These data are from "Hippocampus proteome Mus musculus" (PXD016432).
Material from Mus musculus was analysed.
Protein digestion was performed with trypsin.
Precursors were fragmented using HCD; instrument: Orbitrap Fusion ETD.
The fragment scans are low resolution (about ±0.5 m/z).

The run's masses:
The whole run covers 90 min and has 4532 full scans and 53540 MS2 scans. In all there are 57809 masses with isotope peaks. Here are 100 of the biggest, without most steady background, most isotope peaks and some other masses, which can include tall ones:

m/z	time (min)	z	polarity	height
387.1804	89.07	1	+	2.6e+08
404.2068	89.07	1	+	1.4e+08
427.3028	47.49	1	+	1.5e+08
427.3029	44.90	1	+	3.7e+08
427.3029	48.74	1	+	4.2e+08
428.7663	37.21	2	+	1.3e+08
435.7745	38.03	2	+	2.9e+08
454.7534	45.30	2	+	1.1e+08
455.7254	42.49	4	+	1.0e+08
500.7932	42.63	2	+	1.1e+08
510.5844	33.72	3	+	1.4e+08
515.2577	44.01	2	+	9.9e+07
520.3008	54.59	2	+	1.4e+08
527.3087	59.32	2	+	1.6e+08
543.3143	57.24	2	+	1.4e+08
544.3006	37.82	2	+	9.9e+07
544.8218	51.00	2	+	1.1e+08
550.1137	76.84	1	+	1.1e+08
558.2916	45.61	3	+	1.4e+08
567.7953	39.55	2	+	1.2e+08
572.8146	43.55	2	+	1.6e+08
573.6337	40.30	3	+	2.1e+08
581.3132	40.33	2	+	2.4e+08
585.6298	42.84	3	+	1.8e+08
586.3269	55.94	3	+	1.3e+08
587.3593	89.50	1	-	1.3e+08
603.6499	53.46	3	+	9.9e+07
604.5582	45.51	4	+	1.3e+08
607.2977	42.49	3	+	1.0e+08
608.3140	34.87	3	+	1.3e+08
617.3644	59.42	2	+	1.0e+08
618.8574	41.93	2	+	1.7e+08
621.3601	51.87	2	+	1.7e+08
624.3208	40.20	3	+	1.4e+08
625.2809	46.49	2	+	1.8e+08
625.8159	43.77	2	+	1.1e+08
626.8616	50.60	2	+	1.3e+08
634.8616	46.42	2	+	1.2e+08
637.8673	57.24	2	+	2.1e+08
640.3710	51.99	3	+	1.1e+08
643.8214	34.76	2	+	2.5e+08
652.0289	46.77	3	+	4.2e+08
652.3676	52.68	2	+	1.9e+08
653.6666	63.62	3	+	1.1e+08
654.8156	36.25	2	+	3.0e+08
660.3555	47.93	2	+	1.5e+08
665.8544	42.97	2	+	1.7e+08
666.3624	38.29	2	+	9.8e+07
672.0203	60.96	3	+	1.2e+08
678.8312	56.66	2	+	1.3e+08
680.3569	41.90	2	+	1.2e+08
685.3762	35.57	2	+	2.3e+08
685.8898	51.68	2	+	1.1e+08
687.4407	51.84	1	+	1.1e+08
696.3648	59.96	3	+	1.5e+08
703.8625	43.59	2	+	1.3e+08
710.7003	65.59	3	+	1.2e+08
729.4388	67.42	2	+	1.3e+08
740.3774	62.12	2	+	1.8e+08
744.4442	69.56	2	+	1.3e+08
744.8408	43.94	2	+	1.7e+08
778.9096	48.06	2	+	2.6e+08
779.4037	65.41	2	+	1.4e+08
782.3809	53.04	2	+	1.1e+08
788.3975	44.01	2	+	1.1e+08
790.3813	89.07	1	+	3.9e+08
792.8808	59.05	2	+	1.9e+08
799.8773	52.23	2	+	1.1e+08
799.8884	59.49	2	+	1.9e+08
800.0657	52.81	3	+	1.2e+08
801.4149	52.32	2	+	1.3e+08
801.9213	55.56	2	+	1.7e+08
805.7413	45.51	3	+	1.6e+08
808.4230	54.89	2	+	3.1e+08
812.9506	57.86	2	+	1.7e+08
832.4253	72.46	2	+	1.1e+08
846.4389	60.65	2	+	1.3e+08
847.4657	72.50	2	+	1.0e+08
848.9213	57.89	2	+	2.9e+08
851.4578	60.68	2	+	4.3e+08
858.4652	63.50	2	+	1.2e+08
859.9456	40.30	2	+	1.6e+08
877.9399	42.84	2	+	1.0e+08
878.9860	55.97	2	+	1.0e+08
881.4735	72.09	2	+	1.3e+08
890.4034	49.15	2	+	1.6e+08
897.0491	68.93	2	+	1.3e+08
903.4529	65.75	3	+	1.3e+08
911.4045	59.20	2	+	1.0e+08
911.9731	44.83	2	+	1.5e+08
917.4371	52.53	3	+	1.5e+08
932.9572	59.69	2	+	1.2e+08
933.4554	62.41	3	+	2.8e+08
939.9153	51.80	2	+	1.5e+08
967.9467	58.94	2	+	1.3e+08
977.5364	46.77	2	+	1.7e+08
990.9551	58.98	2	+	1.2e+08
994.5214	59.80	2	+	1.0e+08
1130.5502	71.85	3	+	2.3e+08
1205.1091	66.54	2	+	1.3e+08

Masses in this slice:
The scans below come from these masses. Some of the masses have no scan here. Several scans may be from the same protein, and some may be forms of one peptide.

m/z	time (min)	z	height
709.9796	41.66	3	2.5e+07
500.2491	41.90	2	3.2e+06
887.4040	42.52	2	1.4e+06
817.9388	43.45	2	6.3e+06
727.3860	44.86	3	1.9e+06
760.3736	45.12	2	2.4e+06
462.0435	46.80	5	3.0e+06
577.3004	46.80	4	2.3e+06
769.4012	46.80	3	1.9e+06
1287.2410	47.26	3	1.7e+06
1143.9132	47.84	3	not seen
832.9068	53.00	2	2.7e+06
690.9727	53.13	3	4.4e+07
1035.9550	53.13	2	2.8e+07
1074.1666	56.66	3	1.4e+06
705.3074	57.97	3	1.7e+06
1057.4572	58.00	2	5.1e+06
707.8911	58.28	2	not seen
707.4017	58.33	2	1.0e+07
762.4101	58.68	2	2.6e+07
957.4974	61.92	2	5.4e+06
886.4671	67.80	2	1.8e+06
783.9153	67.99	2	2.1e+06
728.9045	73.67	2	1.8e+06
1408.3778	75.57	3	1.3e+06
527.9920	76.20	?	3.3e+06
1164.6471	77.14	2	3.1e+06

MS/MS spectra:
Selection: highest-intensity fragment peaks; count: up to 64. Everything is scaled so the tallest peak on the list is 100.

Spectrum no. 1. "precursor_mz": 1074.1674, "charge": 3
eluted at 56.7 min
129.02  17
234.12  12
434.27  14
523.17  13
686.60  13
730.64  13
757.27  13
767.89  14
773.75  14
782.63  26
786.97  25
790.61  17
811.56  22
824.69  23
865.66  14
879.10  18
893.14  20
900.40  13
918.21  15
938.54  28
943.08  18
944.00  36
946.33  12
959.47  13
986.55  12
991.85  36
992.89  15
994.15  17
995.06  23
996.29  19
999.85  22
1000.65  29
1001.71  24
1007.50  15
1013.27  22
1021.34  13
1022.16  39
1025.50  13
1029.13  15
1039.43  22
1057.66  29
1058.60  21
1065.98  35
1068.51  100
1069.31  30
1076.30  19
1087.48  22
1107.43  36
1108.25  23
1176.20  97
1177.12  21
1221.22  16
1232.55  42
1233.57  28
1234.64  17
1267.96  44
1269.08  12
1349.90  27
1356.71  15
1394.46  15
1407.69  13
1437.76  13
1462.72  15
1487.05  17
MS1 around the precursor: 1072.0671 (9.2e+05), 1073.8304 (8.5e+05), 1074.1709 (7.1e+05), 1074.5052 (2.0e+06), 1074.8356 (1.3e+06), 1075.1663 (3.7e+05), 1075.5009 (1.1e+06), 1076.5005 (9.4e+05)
Fragment annotation: 234.12 [y2 +SK], 434.27 [y4 +SL], 790.61 [y7 +EVQ], 1462.72 [y13], 944.00 [y16²⁺ +THW], 1000.65 [y17²⁺ +I], 1107.43 [y19²⁺ +VD], 1176.20 [y20²⁺ +H], 1267.96 [y22²⁺ +AL], 1349.90 [y23²⁺ +Y], 1487.05 [y25²⁺ +C[Carbamidomethyl]D], 523.17 [b4], 757.27 [b6 +YA], 1007.50 [b8 +LH], 786.97 [b13²⁺], 995.06 [b16²⁺ +WN[Deamidated]D], 1394.46 [b23²⁺], 1437.76 [b24²⁺ +S], 129.02 [y1-H2O], 900.40 [y23³⁺ or y8-H2O], 991.85 [y25³⁺ or y17-H2O²⁺], 1232.55 [y11 or y21²⁺], 1407.69 [y24²⁺ or a12], 1068.51 [prec-H2O³⁺]
Proposed peptide: SC[Carbamidomethyl]C[Carbamidomethyl]DYALHVDITHWN[Deamidated]DSVKQEVQSLSK
Probability: 30%
Competing matches: SC[Carbamidomethyl]C[Carbamidomethyl]DYALHVDITHWNDSVKQ[Deamidated]EVQSLSK, probability 25%; SC[Carbamidomethyl]C[Carbamidomethyl]DYALHVDITHWNDSVKQEVQSLSK isolated at M+1, probability 15%; SC[Carbamidomethyl]C[Carbamidomethyl]DYALHVDITHWNDSVKQEVQ[Deamidated]SLSK, probability 5%

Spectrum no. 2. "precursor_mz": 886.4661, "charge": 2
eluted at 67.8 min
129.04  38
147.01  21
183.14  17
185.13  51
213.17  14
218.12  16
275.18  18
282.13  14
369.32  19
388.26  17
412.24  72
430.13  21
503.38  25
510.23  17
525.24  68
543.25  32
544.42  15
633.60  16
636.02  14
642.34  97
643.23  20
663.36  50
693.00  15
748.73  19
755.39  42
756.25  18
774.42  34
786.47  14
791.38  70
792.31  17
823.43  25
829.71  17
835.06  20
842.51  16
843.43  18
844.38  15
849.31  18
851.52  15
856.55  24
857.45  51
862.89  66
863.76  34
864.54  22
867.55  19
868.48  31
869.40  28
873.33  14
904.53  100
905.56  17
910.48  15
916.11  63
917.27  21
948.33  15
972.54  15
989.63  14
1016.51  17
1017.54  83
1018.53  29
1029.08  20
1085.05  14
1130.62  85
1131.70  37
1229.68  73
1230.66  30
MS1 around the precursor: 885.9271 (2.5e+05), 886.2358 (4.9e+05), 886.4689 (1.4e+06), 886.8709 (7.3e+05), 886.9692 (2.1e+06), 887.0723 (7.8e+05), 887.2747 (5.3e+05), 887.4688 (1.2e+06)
Fragment annotation: 147.01 [y1 +K], 275.18 [y2 +Q], 388.26 [y3 +I], 503.38 [y4 +D], 663.36 [y5 +C[Carbamidomethyl]], 791.38 [y6 +Q], 904.53 [y7 +L], 1017.54 [y8 +L], 1130.62 [y9 +L], 1229.68 [y10 +V], 430.13 [b4], 543.25 [b5 +I], 642.34 [b6 +V], 755.39 [b7 +L], 868.48 [b8 +L], 129.04 [y1-H2O], 412.24 [b4-H2O], 525.24 [b5-H2O], 218.12 [a2], 544.42 [b5 13C], 643.23 [b6 13C], 756.25 [b7 13C], 792.31 [y6 13C], 905.56 [y7 13C], 1018.53 [y8 13C], 1131.70 [y9 13C], 1230.66 [y10 13C]
Proposed peptide: [Carbamyl]-SDPSIVLLLQC[Carbamidomethyl]DIQK
Probability: 35%
Competing matches: none found

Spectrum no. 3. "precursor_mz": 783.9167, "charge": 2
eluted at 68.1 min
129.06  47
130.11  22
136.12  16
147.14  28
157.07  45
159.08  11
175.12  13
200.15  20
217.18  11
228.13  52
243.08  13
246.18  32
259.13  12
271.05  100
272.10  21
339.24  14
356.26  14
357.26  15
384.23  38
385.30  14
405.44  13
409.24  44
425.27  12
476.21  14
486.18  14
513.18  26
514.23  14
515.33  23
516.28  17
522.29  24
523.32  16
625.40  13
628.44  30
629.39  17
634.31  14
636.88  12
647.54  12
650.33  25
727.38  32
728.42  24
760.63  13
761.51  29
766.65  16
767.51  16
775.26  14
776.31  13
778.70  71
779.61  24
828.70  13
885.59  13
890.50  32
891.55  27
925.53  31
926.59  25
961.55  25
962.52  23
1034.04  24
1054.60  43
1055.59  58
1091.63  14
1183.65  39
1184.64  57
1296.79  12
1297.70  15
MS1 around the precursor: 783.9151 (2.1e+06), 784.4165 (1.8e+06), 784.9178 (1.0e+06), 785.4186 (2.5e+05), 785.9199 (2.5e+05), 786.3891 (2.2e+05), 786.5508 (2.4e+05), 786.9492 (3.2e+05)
Fragment annotation: 147.14 [y1 +K], 246.18 [y2 +V], 409.24 [y3 +Y], 522.29 [y4 +L], 650.33 [y5 +Q], 925.53 [y7 +FQ], 1054.60 [y8 +E], 1183.65 [y9 +E], 1296.79 [y10 +L], 157.07 [b1 +[Carbamyl]-L], 271.05 [b2 +N], 384.23 [b3 +L], 513.18 [b4 +E], 228.13 [y2-H2O], 625.40 [b5-NH3], 129.06 [a1], 243.08 [a2], 356.26 [a3], 136.12 [Y immonium]
Proposed peptide: [Carbamyl]-LNLEEFQQLYVK
Probability: 90%
Competing matches: none found

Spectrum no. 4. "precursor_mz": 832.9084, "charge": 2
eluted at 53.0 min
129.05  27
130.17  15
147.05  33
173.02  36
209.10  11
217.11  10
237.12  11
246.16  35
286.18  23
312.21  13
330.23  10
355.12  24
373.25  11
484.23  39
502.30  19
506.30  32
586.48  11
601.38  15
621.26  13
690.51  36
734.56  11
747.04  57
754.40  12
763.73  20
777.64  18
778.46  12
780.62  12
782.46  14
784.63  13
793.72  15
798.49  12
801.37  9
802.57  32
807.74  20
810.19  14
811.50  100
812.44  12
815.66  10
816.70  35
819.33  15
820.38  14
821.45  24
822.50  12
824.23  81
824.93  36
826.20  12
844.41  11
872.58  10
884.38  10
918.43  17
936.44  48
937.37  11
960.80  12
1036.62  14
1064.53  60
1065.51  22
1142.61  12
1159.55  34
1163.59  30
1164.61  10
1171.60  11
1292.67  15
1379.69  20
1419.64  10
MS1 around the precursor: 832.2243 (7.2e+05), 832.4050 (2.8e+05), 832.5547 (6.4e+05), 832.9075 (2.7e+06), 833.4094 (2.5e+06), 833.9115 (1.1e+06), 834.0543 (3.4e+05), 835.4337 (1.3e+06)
Fragment annotation: 147.05 [y1 +K], 246.16 [y2 +V], 506.30 [y4 +ME], 621.26 [y5 +D], 821.45 [y7 +SL], 936.44 [y8 +D], 1064.53 [y9 +K], 1163.59 [y10 +V], 1292.67 [y11 +E], 1379.69 [y12 +S], 690.51 [y12²⁺], 747.04 [y13²⁺ +L], 173.02 [b1 +[Carbamyl]-E], 286.18 [b2 +L], 373.25 [b3 +S], 502.30 [b4 +E], 601.38 [b5 +V], 844.41 [b7 +KD], 1159.55 [b10 +SLD], 1419.64 [b12 +ME], 129.05 [y1-H2O], 918.43 [y8-H2O], 355.12 [b3-H2O], 484.23 [b4-H2O], 1142.61 [b10-NH3], 824.23 [prec-H2O²⁺], 822.50 [y7 13C], 937.37 [y8 13C], 1065.51 [y9 13C], 1164.61 [y10 13C]
Proposed peptide: [Carbamyl]-ELSEVKDSLDMEVK
Probability: 90%
Competing matches: none found

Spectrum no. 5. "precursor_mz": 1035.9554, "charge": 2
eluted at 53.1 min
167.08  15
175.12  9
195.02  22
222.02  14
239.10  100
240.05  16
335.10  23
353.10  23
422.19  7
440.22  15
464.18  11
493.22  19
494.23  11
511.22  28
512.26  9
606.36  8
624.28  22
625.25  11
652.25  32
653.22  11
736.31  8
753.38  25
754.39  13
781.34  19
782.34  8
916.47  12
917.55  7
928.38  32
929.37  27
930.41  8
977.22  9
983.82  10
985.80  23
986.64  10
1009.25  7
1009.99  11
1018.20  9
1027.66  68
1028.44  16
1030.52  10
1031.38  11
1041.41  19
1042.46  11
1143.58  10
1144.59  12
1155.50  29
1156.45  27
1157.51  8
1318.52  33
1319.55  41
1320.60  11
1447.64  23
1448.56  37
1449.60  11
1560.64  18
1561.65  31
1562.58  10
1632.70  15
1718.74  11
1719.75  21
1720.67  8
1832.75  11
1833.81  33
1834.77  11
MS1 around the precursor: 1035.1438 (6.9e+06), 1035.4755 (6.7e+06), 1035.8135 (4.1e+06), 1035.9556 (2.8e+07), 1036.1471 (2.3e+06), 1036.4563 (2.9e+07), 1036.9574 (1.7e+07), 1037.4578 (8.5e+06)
Fragment annotation: 175.12 [y1 +R], 464.18 [y3 +EC[Carbamidomethyl]], 652.25 [y5 +GM], 781.34 [y6 +E], 928.38 [y7 +F], 1041.41 [y8 +I], 1155.50 [y9 +N], 1318.52 [y10 +Y], 1447.64 [y11 +E], 1560.64 [y12 +L], 1718.74 [y14 +SA], 1832.75 [y15 +N], 239.10 [b2 +TH], 353.10 [b3 +N], 440.22 [b4 +S], 511.22 [b5 +A], 624.28 [b6 +L], 753.38 [b7 +E], 916.47 [b8 +Y], 1030.52 [b9 +N], 1143.58 [b10 +I], 422.19 [b4-H2O], 493.22 [b5-H2O], 606.36 [b6-H2O], 736.31 [b7-NH3], 1719.75 [b15-NH3], 335.10 [y2 or b3-H2O], 512.26 [b5 13C], 625.25 [b6 13C], 653.22 [y5 13C], 754.39 [b7 13C], 782.34 [y6 13C], 917.55 [b8 13C], 1042.46 [y8 13C], 1720.67 [b15-NH3 13C]
Proposed peptide: THNSALEYNIFEGMEC[Carbamidomethyl]R
Probability: 99%
Competing matches: none found

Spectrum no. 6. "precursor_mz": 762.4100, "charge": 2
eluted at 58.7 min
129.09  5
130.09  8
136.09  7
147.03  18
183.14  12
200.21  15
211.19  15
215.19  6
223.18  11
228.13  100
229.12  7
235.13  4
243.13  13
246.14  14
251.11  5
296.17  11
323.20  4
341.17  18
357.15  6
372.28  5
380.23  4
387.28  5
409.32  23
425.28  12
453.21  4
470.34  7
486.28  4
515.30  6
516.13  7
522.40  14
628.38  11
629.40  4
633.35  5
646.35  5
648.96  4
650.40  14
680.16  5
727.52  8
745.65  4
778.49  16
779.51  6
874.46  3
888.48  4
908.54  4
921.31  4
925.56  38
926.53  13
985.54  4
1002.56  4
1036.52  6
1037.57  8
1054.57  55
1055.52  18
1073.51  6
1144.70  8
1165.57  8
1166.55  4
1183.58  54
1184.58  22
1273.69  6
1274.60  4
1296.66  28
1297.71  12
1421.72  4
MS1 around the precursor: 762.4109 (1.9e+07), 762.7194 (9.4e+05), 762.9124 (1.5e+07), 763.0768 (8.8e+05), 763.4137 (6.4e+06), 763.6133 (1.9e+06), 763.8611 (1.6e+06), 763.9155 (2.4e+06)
Relative to scan 3, the neutral mass is about 43.01 Da lighter. Shared peaks include scan 3's y2, y3, y4, y5, y7, y8, y9 and y10. Shifted by that mass: scan 3's b2 to 228.13, b3 to 341.17, b4 to 470.34.
Fragment annotation: 147.03 [y1 +K], 246.14 [y2 +V], 409.32 [y3 +Y], 522.40 [y4 +L], 650.40 [y5 +Q], 778.49 [y6 +Q], 925.56 [y7 +F], 1054.57 [y8 +E], 1183.58 [y9 +E], 1296.66 [y10 +L], 648.96 [y10²⁺], 228.13 [b2 +LN], 341.17 [b3 +L], 470.34 [b4 +E], 874.46 [b7 +EFQ], 1002.56 [b8 +Q], 129.09 [y1-H2O], 130.09 [y1-NH3], 633.35 [y5-NH3], 908.54 [y7-NH3], 1036.52 [y8-H2O], 1037.57 [y8-NH3], 1165.57 [y9-H2O], 211.19 [b2-NH3], 323.20 [b3-H2O], 453.21 [b4-NH3], 985.54 [b8-NH3], 200.21 [a2], 136.09 [Y immonium], 779.51 [y6 13C], 926.53 [y7 13C], 1055.52 [y8 13C], 1184.58 [y9 13C], 1297.71 [y10 13C]
Proposed peptide: LNLEEFQQLYVK
Probability: 99%
Competing matches: none found

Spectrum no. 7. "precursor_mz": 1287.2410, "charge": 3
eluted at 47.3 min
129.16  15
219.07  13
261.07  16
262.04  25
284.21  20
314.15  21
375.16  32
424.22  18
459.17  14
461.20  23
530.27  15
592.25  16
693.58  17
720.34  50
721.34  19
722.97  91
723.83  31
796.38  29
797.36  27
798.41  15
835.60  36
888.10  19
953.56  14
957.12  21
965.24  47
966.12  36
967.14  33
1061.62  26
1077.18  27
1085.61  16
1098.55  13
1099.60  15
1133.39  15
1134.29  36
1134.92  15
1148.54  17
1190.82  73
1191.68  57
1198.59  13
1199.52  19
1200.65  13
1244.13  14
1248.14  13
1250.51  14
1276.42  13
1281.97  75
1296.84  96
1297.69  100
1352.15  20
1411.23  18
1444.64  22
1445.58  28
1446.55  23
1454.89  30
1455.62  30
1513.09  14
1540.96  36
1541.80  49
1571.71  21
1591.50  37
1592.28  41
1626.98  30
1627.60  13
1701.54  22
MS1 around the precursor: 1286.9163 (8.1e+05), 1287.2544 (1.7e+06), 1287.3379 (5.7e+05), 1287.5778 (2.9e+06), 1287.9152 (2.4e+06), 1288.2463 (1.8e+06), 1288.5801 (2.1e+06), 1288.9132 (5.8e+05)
Fragment annotation: 592.25 [y4], 720.34 [y5 +Q], 1250.51 [y10], 1444.64 [y12 +PP], 722.97 [y12²⁺], 965.24 [y17²⁺], 1077.18 [y19²⁺ +SH], 1133.39 [y20²⁺ +L], 1190.82 [y22²⁺ +GG], 1296.84 [y24²⁺ +PN[Deamidated]], 1411.23 [y26²⁺ +TQ], 1454.89 [y27²⁺ +S], 1540.96 [y29²⁺ +GD], 1591.50 [y30²⁺ +T], 1626.98 [y31²⁺ +A], 219.07 [b2 +MS], 461.20 [b4 +LE], 1513.09 [b30²⁺], 314.15 [b3-H2O], 1199.52 [b24-H2O²⁺], 835.60 [y6 or y14²⁺], 1248.14 [y23²⁺ or b25-H2O²⁺], 721.34 [y5 13C]
Proposed peptide: MSLEFATGDSTQPN[Deamidated]GGLSHTGTPKPPGVQMDQPC[Carbamidomethyl]C[Carbamidomethyl]R
Probability: 90%
Competing matches: none found

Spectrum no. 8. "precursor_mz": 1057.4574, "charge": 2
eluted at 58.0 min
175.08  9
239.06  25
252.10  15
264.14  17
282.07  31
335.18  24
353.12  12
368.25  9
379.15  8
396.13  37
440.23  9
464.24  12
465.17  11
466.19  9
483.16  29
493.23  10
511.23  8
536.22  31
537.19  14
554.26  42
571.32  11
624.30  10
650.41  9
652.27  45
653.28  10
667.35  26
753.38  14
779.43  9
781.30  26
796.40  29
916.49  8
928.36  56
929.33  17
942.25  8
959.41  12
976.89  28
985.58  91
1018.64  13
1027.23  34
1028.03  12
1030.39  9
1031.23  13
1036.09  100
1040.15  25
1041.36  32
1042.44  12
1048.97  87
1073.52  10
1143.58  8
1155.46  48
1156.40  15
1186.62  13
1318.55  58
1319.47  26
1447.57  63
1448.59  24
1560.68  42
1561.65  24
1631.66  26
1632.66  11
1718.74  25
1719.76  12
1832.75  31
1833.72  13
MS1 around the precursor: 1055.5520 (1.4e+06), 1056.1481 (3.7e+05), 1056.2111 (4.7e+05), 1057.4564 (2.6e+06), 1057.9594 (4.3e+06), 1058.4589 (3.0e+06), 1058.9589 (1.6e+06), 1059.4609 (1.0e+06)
Against scan 5, this peptide measures about 43.00 Da heavier. Recurring here: that scan's y7, y8, y9, y10, y11, y12, y14 and y15. Moved by the same mass: that scan's b2 to 282.07, b3 to 396.13, b4 to 483.16, b5 to 554.26, b6 to 667.35.
Fragment annotation: 175.08 [y1 +R], 335.18 [y2 +C[Carbamidomethyl]], 464.24 [y3 +E], 652.27 [y5 +GM], 781.30 [y6 +E], 928.36 [y7 +F], 1041.36 [y8 +I], 1155.46 [y9 +N], 1318.55 [y10 +Y], 1447.57 [y11 +E], 1560.68 [y12 +L], 1631.66 [y13 +A], 1718.74 [y14 +S], 1832.75 [y15 +N], 985.58 [y16²⁺ +H], 282.07 [b2 +[Carbamyl]-TH], 396.13 [b3 +N], 483.16 [b4 +S], 554.26 [b5 +A], 667.35 [b6 +L], 796.40 [b7 +E], 959.41 [b8 +Y], 1073.52 [b9 +N], 1186.62 [b10 +I], 264.14 [b2-H2O], 379.15 [b3-NH3], 536.22 [b5-H2O], 650.41 [b6-NH3], 779.43 [b7-NH3], 942.25 [b8-NH3], 368.25 [a3], 653.28 [y5 13C], 929.33 [y7 13C], 1042.44 [y8 13C], 1156.40 [y9 13C], 1319.47 [y10 13C], 1448.59 [y11 13C], 1561.65 [y12 13C], 1719.76 [y14 13C], 1833.72 [y15 13C]
Proposed peptide: [Carbamyl]-THNSALEYNIFEGMEC[Carbamidomethyl]R
Probability: 90%
Competing matches: none found

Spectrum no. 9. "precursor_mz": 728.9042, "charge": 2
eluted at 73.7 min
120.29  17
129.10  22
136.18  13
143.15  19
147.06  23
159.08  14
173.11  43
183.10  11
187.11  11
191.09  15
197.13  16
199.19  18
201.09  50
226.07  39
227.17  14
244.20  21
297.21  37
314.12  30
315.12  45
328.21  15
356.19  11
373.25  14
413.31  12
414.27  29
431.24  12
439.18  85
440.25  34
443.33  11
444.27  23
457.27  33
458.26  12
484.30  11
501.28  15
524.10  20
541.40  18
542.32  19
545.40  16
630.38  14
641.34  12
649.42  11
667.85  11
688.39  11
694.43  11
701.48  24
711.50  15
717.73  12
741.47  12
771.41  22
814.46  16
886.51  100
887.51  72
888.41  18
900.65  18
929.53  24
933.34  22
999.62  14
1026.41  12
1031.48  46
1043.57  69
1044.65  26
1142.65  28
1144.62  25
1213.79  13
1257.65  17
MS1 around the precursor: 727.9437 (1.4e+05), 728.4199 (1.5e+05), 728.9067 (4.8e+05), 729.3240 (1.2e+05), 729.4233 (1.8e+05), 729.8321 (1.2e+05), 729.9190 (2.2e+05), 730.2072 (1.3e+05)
Fragment annotation: 147.06 [y1 +K], 373.25 [y3 +LL], 501.28 [y4 +Q], 630.38 [y5 +E], 701.48 [y6 +A], 814.46 [y7 +I], 929.53 [y8 +D], 1043.57 [y9 +N], 1142.65 [y10 +V], 1213.79 [y11 +A], 143.15 [b1 +[Carbamyl]-V], 244.20 [b2 +T], 315.12 [b3 +A], 414.27 [b4 +V], 129.10 [y1-H2O], 484.30 [y4-NH3], 226.07 [b2-H2O], 297.21 [b3-H2O], 1044.65 [y9 13C]
Proposed peptide: [Carbamyl]-VTAVNDIAEQLLK
Probability: 85%
Competing matches: none found

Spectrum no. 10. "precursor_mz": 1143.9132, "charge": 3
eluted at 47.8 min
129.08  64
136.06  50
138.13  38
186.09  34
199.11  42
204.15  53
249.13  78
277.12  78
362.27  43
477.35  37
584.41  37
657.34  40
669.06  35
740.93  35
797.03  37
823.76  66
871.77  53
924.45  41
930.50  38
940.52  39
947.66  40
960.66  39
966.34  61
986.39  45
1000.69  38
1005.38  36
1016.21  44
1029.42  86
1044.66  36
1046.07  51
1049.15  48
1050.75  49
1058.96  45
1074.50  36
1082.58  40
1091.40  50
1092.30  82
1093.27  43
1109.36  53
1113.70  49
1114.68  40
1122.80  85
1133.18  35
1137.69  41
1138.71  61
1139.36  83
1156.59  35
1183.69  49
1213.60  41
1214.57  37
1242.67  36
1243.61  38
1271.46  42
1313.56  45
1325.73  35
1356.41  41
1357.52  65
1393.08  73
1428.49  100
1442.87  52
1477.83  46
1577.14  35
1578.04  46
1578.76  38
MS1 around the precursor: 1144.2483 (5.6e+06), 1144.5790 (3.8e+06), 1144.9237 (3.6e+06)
Fragment annotation: nothing assigned
Proposed peptide: no confident match

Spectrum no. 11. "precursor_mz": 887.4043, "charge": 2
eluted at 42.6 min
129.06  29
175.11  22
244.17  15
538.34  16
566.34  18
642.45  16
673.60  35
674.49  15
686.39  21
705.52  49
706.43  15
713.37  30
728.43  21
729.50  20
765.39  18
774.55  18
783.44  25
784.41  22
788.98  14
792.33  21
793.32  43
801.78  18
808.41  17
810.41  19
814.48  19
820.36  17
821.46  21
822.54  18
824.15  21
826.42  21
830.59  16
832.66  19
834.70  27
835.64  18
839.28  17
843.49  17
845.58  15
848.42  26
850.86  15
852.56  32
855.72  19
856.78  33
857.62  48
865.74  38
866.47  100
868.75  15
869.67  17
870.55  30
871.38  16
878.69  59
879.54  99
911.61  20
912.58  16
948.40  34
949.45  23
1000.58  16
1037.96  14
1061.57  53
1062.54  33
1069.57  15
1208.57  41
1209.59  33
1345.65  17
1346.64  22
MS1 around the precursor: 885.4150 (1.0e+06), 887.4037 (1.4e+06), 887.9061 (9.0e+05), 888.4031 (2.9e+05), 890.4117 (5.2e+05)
Fragment annotation: 175.11 [y1 +R], 705.52 [y5], 820.36 [y6 +D], 948.40 [y7 +Q], 1061.57 [y8 +L], 1208.57 [y9 +F], 1345.65 [y10 +H], 673.60 [y10²⁺], 566.34 [b4], 713.37 [b5 +F], 826.42 [b6 +L], 1069.57 [b8 +QD], 808.41 [b6-H2O], 538.34 [a4], 878.69 [prec-H2O²⁺], 706.43 [y5 13C], 949.45 [y7 13C], 1062.54 [y8 13C], 1209.59 [y9 13C]
Proposed peptide: [Carbamyl]-EQQHFLQDC[Carbamidomethyl]QELR
Probability: 45%
Competing matches: none found

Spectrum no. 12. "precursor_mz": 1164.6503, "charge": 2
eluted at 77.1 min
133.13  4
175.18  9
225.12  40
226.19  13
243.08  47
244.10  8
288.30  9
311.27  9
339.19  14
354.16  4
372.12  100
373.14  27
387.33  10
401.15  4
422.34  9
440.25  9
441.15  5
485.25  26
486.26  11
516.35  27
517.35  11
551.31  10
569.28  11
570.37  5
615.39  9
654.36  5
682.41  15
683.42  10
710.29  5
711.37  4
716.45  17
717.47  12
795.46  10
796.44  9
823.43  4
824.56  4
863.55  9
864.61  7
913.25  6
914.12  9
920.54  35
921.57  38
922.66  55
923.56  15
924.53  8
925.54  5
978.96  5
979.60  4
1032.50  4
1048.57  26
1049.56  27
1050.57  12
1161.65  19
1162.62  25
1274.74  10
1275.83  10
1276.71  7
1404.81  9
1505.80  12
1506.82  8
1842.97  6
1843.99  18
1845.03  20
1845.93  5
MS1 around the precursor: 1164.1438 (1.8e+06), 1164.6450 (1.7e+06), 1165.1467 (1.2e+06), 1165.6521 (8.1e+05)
Fragment annotation: 175.18 [y1 +R], 288.30 [y2 +L], 387.33 [y3 +V], 516.35 [y4 +E], 615.39 [y5 +V], 716.45 [y6 +T], 863.55 [y7 +F], 920.54 [y8 +G], 1048.57 [y9 +Q], 1161.65 [y10 +L], 1274.74 [y11 +L], 1842.97 [y17], 244.10 [b2 +[Carbamyl]-SI], 373.14 [b3 +E], 486.26 [b4 +I], 654.36 [b6 +PA], 711.37 [b7 +G], 824.56 [b8 +L], 925.54 [b9 +T], 913.25 [y17-H2O²⁺], 517.35 [y4 13C]
Proposed peptide: [Carbamyl]-SIEIPAGLTELLQGFTVEVLR
Probability: 90%
Competing matches: none found

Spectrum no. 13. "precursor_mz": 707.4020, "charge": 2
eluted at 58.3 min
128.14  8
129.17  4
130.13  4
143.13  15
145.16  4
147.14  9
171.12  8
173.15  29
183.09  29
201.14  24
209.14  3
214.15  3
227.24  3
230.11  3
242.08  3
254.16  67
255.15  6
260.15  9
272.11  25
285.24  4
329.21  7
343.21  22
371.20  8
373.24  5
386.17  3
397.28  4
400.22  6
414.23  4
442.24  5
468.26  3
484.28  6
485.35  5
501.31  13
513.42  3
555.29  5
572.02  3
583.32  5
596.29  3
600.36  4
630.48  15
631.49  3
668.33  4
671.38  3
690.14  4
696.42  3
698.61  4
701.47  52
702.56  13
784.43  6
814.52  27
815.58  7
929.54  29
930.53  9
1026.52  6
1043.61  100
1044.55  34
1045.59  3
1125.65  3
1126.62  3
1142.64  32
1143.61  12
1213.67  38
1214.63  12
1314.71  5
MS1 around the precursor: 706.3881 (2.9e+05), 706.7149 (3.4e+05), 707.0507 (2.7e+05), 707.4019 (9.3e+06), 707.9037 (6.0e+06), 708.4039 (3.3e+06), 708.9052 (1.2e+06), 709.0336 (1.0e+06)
Against scan 9, the neutral mass is about 43.00 Da lighter. Shared peaks include that scan's y4, y5, y6, y7, y8, y9, y10 and y11. Moved by the same mass: that scan's b2 to 201.14, b3 to 272.11, b4 to 371.20.
Fragment annotation: 147.14 [y1 +K], 260.15 [y2 +L], 373.24 [y3 +L], 501.31 [y4 +Q], 630.48 [y5 +E], 701.47 [y6 +A], 814.52 [y7 +I], 929.54 [y8 +D], 1043.61 [y9 +N], 1142.64 [y10 +V], 572.02 [y10²⁺], 1213.67 [y11 +A], 1314.71 [y12 +T], 201.14 [b2 +VT], 272.11 [b3 +A], 371.20 [b4 +V], 600.36 [b6 +ND], 784.43 [b8 +IA], 484.28 [y4-NH3], 1026.52 [y9-NH3], 1125.65 [y10-NH3], 183.09 [b2-H2O], 254.16 [b3-H2O], 468.26 [b5-NH3], 583.32 [b6-NH3], 696.42 [b7-NH3], 173.15 [a2], 343.21 [a4], 1126.62 [a11], 698.61 [prec-H2O²⁺], 631.49 [y5 13C], 702.56 [y6 13C], 815.58 [y7 13C], 930.53 [y8 13C], 1044.55 [y9 13C], 1143.61 [y10 13C], 1214.63 [y11 13C]
Proposed peptide: VTAVNDIAEQLLK
Probability: 99%
Competing matches: none found

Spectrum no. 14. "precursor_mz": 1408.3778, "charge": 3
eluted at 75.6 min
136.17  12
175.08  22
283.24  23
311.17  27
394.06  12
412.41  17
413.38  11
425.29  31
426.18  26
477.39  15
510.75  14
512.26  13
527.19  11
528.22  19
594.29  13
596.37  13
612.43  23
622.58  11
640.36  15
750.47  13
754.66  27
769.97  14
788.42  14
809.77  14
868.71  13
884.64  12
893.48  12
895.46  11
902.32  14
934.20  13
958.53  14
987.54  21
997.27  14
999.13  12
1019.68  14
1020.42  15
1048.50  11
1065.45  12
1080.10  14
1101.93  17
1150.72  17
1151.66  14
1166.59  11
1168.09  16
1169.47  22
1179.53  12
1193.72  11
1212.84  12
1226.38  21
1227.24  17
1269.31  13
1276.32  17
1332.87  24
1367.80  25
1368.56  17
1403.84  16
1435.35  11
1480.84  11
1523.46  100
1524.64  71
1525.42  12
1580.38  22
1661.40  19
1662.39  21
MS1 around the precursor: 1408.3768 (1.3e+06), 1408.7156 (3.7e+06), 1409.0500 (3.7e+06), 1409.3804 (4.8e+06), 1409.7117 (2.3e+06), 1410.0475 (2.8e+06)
Fragment annotation: 175.08 [y1 +R], 425.29 [y3 +HI], 1166.59 [y10], 1480.84 [y14], 1019.68 [y18²⁺], 1226.38 [y22²⁺], 1367.80 [y25²⁺ +ALV], 1523.46 [y28²⁺ +PLT], 1661.40 [y30²⁺ +YL], 311.17 [b2 +YF], 412.41 [b3 +T], 527.19 [b4 +D], 640.36 [b5 +L], 902.32 [b7 +FD], 1065.45 [b8 +Y], 283.24 [a2], 754.66 [y6 or y20-H2O³⁺], 136.17 [Y immonium]
Proposed peptide: YFTDLFDYLPLTALVDGQIFC[Carbamidomethyl]LHGGLSPSIDTLDHIR
Probability: 90%
Competing matches: none found

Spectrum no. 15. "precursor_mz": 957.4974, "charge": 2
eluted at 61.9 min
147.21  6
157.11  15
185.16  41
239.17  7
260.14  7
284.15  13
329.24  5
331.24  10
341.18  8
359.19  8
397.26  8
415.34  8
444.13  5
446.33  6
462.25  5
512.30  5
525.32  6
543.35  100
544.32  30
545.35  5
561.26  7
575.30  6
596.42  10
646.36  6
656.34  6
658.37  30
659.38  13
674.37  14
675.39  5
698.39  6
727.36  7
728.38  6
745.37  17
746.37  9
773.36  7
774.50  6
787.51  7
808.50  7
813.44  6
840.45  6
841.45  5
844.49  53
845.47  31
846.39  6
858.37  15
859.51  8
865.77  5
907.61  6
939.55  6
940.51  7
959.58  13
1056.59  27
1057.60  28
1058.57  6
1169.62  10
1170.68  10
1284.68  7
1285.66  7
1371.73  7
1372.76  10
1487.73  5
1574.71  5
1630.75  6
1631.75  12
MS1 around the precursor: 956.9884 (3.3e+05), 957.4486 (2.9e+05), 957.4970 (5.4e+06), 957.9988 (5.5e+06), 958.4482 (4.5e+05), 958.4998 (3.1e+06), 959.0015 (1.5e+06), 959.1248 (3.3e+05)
Fragment annotation: 147.21 [y1 +K], 260.14 [y2 +L], 331.24 [y3 +A], 446.33 [y4 +D], 543.35 [y5 +P], 658.37 [y6 +D], 844.49 [y7 +W], 1056.59 [y9 +VI], 1169.62 [y10 +L], 1284.68 [y11 +D], 787.51 [y14²⁺ +SDS], 1630.75 [y15 +G], 185.16 [b2 +IA], 284.15 [b3 +V], 341.18 [b4 +G], 745.37 [b8], 858.37 [b9 +L], 727.36 [b8-H2O], 840.45 [b9-H2O], 157.11 [a2], 544.32 [y5 13C], 659.38 [y6 13C], 746.37 [b8 13C], 845.47 [y7 13C], 859.51 [b9 13C], 1285.66 [y11 13C]
Proposed peptide: IAVGSDSDLVIWDPDALK
Probability: 99%
Competing matches: none found

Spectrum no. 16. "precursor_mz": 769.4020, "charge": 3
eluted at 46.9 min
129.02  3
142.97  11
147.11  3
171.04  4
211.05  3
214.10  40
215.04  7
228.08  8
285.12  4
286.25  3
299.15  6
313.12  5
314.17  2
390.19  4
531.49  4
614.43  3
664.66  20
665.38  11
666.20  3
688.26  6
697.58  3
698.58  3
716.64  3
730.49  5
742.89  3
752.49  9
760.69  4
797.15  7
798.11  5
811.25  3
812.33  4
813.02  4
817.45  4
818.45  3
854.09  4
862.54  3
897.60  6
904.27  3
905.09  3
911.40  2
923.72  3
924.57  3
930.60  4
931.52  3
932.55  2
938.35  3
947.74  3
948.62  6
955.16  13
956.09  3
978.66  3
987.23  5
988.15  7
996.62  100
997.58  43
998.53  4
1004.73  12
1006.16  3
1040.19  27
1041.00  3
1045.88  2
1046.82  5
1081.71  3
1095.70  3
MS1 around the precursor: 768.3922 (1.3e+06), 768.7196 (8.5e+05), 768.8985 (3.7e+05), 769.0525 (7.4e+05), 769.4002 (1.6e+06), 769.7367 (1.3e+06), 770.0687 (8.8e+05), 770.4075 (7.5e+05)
Fragment annotation: 897.60 [y16²⁺], 955.16 [y17²⁺ +D], 1004.73 [y18²⁺ +V], 1040.19 [y19²⁺ +A], 228.08 [b2 +VQ], 299.15 [b3 +A], 665.38 [b7-H2O], 666.20 [b7-H2O 13C]
Proposed peptide: VQAVDAVAAELAAEHYHDIKR
Probability: 90%
Competing matches: none found

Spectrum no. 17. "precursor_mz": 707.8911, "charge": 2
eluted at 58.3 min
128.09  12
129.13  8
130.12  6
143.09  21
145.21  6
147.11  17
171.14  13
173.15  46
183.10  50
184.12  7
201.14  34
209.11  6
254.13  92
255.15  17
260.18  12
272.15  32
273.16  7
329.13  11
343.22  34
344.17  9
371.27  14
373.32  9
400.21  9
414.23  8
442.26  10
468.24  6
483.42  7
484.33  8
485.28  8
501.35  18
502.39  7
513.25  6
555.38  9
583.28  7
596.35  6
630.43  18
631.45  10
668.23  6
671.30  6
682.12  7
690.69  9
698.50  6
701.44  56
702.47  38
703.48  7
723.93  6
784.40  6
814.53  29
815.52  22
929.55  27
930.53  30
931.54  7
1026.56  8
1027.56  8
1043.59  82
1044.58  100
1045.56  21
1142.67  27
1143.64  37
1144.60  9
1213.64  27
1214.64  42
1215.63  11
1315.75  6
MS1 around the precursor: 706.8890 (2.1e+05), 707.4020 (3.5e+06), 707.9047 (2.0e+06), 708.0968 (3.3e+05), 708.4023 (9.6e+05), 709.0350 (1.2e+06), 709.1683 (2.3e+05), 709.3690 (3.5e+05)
Compared with scan 13, the neutral mass is about 0.98 Da heavier. Shared peaks include scan 13's y1, y2, y3, y4, y5, y6, y7 and y8.
Fragment annotation: 147.11 [y1 +K], 260.18 [y2 +L], 373.32 [y3 +L], 501.35 [y4 +Q], 630.43 [y5 +E], 701.44 [y6 +A], 814.53 [y7 +I], 929.55 [y8 +D], 1044.58 [y9 +N[Deamidated]], 1143.64 [y10 +V], 1214.64 [y11 +A], 1315.75 [y12 +T], 201.14 [b2 +VT], 272.15 [b3 +A], 371.27 [b4 +V], 483.42 [y4-H2O], 484.33 [y4-NH3], 1026.56 [y9-H2O], 1027.56 [y9-NH3], 183.10 [b2-H2O], 254.13 [b3-H2O], 468.24 [b5-H2O], 583.28 [b6-H2O], 173.15 [a2], 343.22 [a4], 502.39 [y4 13C], 1045.56 [y9 13C], 1144.60 [y10 13C], 1215.63 [y11 13C]
Proposed peptide: VTAVN[Deamidated]DIAEQLLK
Probability: 70%
Competing matches: VTAVNDIAEQ[Deamidated]LLK, probability 10%

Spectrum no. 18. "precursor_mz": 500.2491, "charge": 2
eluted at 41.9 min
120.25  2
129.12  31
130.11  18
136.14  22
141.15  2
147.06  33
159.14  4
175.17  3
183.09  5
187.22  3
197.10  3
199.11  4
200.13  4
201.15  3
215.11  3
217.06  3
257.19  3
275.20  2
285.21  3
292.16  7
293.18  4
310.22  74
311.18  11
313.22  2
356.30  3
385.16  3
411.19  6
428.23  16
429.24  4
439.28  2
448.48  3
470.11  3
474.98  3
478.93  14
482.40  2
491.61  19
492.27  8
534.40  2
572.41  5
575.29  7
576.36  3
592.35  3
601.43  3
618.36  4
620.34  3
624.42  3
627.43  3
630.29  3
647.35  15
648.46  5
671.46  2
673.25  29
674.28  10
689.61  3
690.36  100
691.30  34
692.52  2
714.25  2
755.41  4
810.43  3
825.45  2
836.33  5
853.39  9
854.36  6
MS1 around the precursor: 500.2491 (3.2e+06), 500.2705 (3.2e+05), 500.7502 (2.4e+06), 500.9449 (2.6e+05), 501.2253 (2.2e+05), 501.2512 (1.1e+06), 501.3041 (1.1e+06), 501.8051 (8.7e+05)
Fragment annotation: 147.06 [y1 +K], 310.22 [y2 +Y], 200.13 [b1 +[Carbamyl]-R], 313.22 [b2 +L], 428.23 [b3 +D], 575.29 [b4 +F], 690.36 [b5 +D], 853.39 [b6 +Y], 129.12 [y1-H2O], 292.16 [y2-H2O], 411.19 [b3-NH3], 673.25 [b5-NH3], 836.33 [b6-NH3], 285.21 [a2], 136.14 [Y immonium], 429.24 [b3 13C], 576.36 [b4 13C], 674.28 [b5-NH3 13C], 691.30 [b5 13C], 854.36 [b6 13C]
Proposed peptide: [Carbamyl]-RLDFDYK
Probability: 85%
Competing matches: none found

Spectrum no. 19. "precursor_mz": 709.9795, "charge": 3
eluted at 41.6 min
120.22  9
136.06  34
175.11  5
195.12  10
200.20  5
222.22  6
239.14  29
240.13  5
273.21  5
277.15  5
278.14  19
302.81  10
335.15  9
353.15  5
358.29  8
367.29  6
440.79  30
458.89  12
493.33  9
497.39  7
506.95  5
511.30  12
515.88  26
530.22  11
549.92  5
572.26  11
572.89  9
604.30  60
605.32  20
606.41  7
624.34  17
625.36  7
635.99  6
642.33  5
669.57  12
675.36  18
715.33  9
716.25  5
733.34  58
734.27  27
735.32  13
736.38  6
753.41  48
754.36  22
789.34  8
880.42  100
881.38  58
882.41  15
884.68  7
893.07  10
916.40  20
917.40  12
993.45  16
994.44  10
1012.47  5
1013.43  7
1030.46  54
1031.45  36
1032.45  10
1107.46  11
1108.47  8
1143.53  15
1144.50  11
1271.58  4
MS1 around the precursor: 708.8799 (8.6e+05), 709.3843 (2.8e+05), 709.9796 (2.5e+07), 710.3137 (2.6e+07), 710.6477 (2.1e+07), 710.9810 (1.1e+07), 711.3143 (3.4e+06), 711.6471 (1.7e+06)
Against scan 5, the neutral mass is about 57.02 Da heavier. The peaks in common include scan 5's b3, b5, b6, b7, b8, b9, b10 and y1.
Fragment annotation: 175.11 [y1 +R], 335.15 [y2 +C[Carbamidomethyl]], 549.92 [y8²⁺], 239.14 [b2 +TH], 353.15 [b3 +N], 511.30 [b5 +SA], 624.34 [b6 +L], 753.41 [b7 +E], 916.40 [b8 +Y], 458.89 [b8²⁺], 1030.46 [b9 +N], 515.88 [b9²⁺], 1143.53 [b10 +I], 572.26 [b10²⁺], 1012.47 [b9-H2O], 1013.43 [b9-NH3], 506.95 [b9-H2O²⁺], 493.33 [y7²⁺ or b5-H2O], 136.06 [Y immonium], 625.36 [b6 13C], 754.36 [b7 13C], 917.40 [b8 13C], 1031.45 [b9 13C], 1144.50 [b10 13C]
Proposed peptide: THNSALEYNIFEGM[Carbamidomethyl]EC[Carbamidomethyl]R
Probability: 60%
Competing matches: THNSALEYNIFE[Carbamidomethyl]GMEC[Carbamidomethyl]R, probability 10%; THNSALEYNIFEGME[Carbamidomethyl]C[Carbamidomethyl]R, probability 5%

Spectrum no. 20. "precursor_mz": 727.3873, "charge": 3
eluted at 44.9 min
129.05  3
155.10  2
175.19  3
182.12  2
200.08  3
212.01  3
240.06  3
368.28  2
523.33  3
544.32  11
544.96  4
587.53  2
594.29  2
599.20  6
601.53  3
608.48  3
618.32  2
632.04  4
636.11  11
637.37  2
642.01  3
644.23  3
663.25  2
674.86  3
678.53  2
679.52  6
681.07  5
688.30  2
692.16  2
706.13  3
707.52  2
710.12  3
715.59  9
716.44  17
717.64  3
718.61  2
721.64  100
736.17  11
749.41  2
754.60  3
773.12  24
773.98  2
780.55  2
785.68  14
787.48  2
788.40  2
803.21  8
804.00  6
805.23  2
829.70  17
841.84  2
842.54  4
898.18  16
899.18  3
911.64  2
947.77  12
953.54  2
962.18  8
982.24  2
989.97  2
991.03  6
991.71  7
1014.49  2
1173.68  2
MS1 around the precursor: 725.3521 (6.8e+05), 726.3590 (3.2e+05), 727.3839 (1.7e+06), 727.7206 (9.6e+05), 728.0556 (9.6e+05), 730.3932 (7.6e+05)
Fragment annotation: 544.96 [y5], 544.32 [y10²⁺], 601.53 [y11²⁺ +D], 716.44 [y14²⁺ +ASA], 829.70 [y16²⁺ +LL], 898.18 [y17²⁺ +H], 636.11 [b5], 803.21 [b7-NH3], 773.12 [y7 or y15²⁺]
Proposed peptide: EQQHLLASADTGRDLTGVLR
Probability: 99%
Competing matches: none found

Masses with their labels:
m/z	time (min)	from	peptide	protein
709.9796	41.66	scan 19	THNSALEYNIFEGM[Carbamidomethyl]EC[Carbamidomethyl]R (uncertain)	Dpysl2, if the peptide is right
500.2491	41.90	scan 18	[Carbamyl]-RLDFDYK	Sh3gl2 (or a close relative)
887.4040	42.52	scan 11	[Carbamyl]-EQQHFLQDC[Carbamidomethyl]QELR (only a guess)	Sptbn2, if the peptide is right
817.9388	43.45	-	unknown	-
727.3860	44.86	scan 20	EQQHLLASADTGRDLTGVLR	Sptbn2
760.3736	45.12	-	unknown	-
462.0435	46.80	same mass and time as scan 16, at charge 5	VQAVDAVAAELAAEHYHDIKR	Sptbn2
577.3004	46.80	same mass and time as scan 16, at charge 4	VQAVDAVAAELAAEHYHDIKR	Sptbn2
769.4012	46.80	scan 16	VQAVDAVAAELAAEHYHDIKR	Sptbn2
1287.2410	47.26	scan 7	MSLEFATGDSTQPN[Deamidated]GGLSHTGTPKPPGVQMDQPC[Carbamidomethyl]C[Carbamidomethyl]R	Sh3gl2
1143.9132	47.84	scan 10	unknown	-
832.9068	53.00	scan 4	[Carbamyl]-ELSEVKDSLDMEVK	Sh3gl2
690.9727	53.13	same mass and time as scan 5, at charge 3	THNSALEYNIFEGMEC[Carbamidomethyl]R	Dpysl2
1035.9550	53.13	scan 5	THNSALEYNIFEGMEC[Carbamidomethyl]R	Dpysl2
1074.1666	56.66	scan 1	SC[Carbamidomethyl]C[Carbamidomethyl]DYALHVDITHWN[Deamidated]DSVKQEVQSLSK (only a guess)	Dpysl3, if the peptide is right
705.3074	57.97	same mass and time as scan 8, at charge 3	[Carbamyl]-THNSALEYNIFEGMEC[Carbamidomethyl]R	Dpysl2
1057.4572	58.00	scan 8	[Carbamyl]-THNSALEYNIFEGMEC[Carbamidomethyl]R	Dpysl2
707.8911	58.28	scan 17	VTAVN[Deamidated]DIAEQLLK (uncertain)	Sptbn2, if the peptide is right
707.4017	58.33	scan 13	VTAVNDIAEQLLK	Sptbn2
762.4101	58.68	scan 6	LNLEEFQQLYVK	Vsnl1
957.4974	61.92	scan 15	IAVGSDSDLVIWDPDALK	Dpysl3
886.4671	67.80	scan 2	[Carbamyl]-SDPSIVLLLQC[Carbamidomethyl]DIQK (only a guess)	Vsnl1, if the peptide is right
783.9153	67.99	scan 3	[Carbamyl]-LNLEEFQQLYVK	Vsnl1
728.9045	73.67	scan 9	[Carbamyl]-VTAVNDIAEQLLK	Sptbn2
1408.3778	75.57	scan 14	YFTDLFDYLPLTALVDGQIFC[Carbamidomethyl]LHGGLSPSIDTLDHIR	Ppp2ca (or a close relative)
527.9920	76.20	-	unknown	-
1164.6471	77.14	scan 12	[Carbamyl]-SIEIPAGLTELLQGFTVEVLR	Prkar2b

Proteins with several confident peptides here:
- Scans 4, 7 and 18: 3 peptides of Endophilin-A1 (Sh3gl2, Q62420). These scans cover residues 123-136, 165-171 and 261-296 of its 352 residues. 1 of the peptides could also come from a close relative.
- Scans 9, 13, 16 and 20: 3 peptides of Spectrin beta chain (Sptbn2, Q68FG2). These scans cover residues 481-501, 659-678 and 908-920 of its 2388 residues. Scans 11 and 17 may belong here too.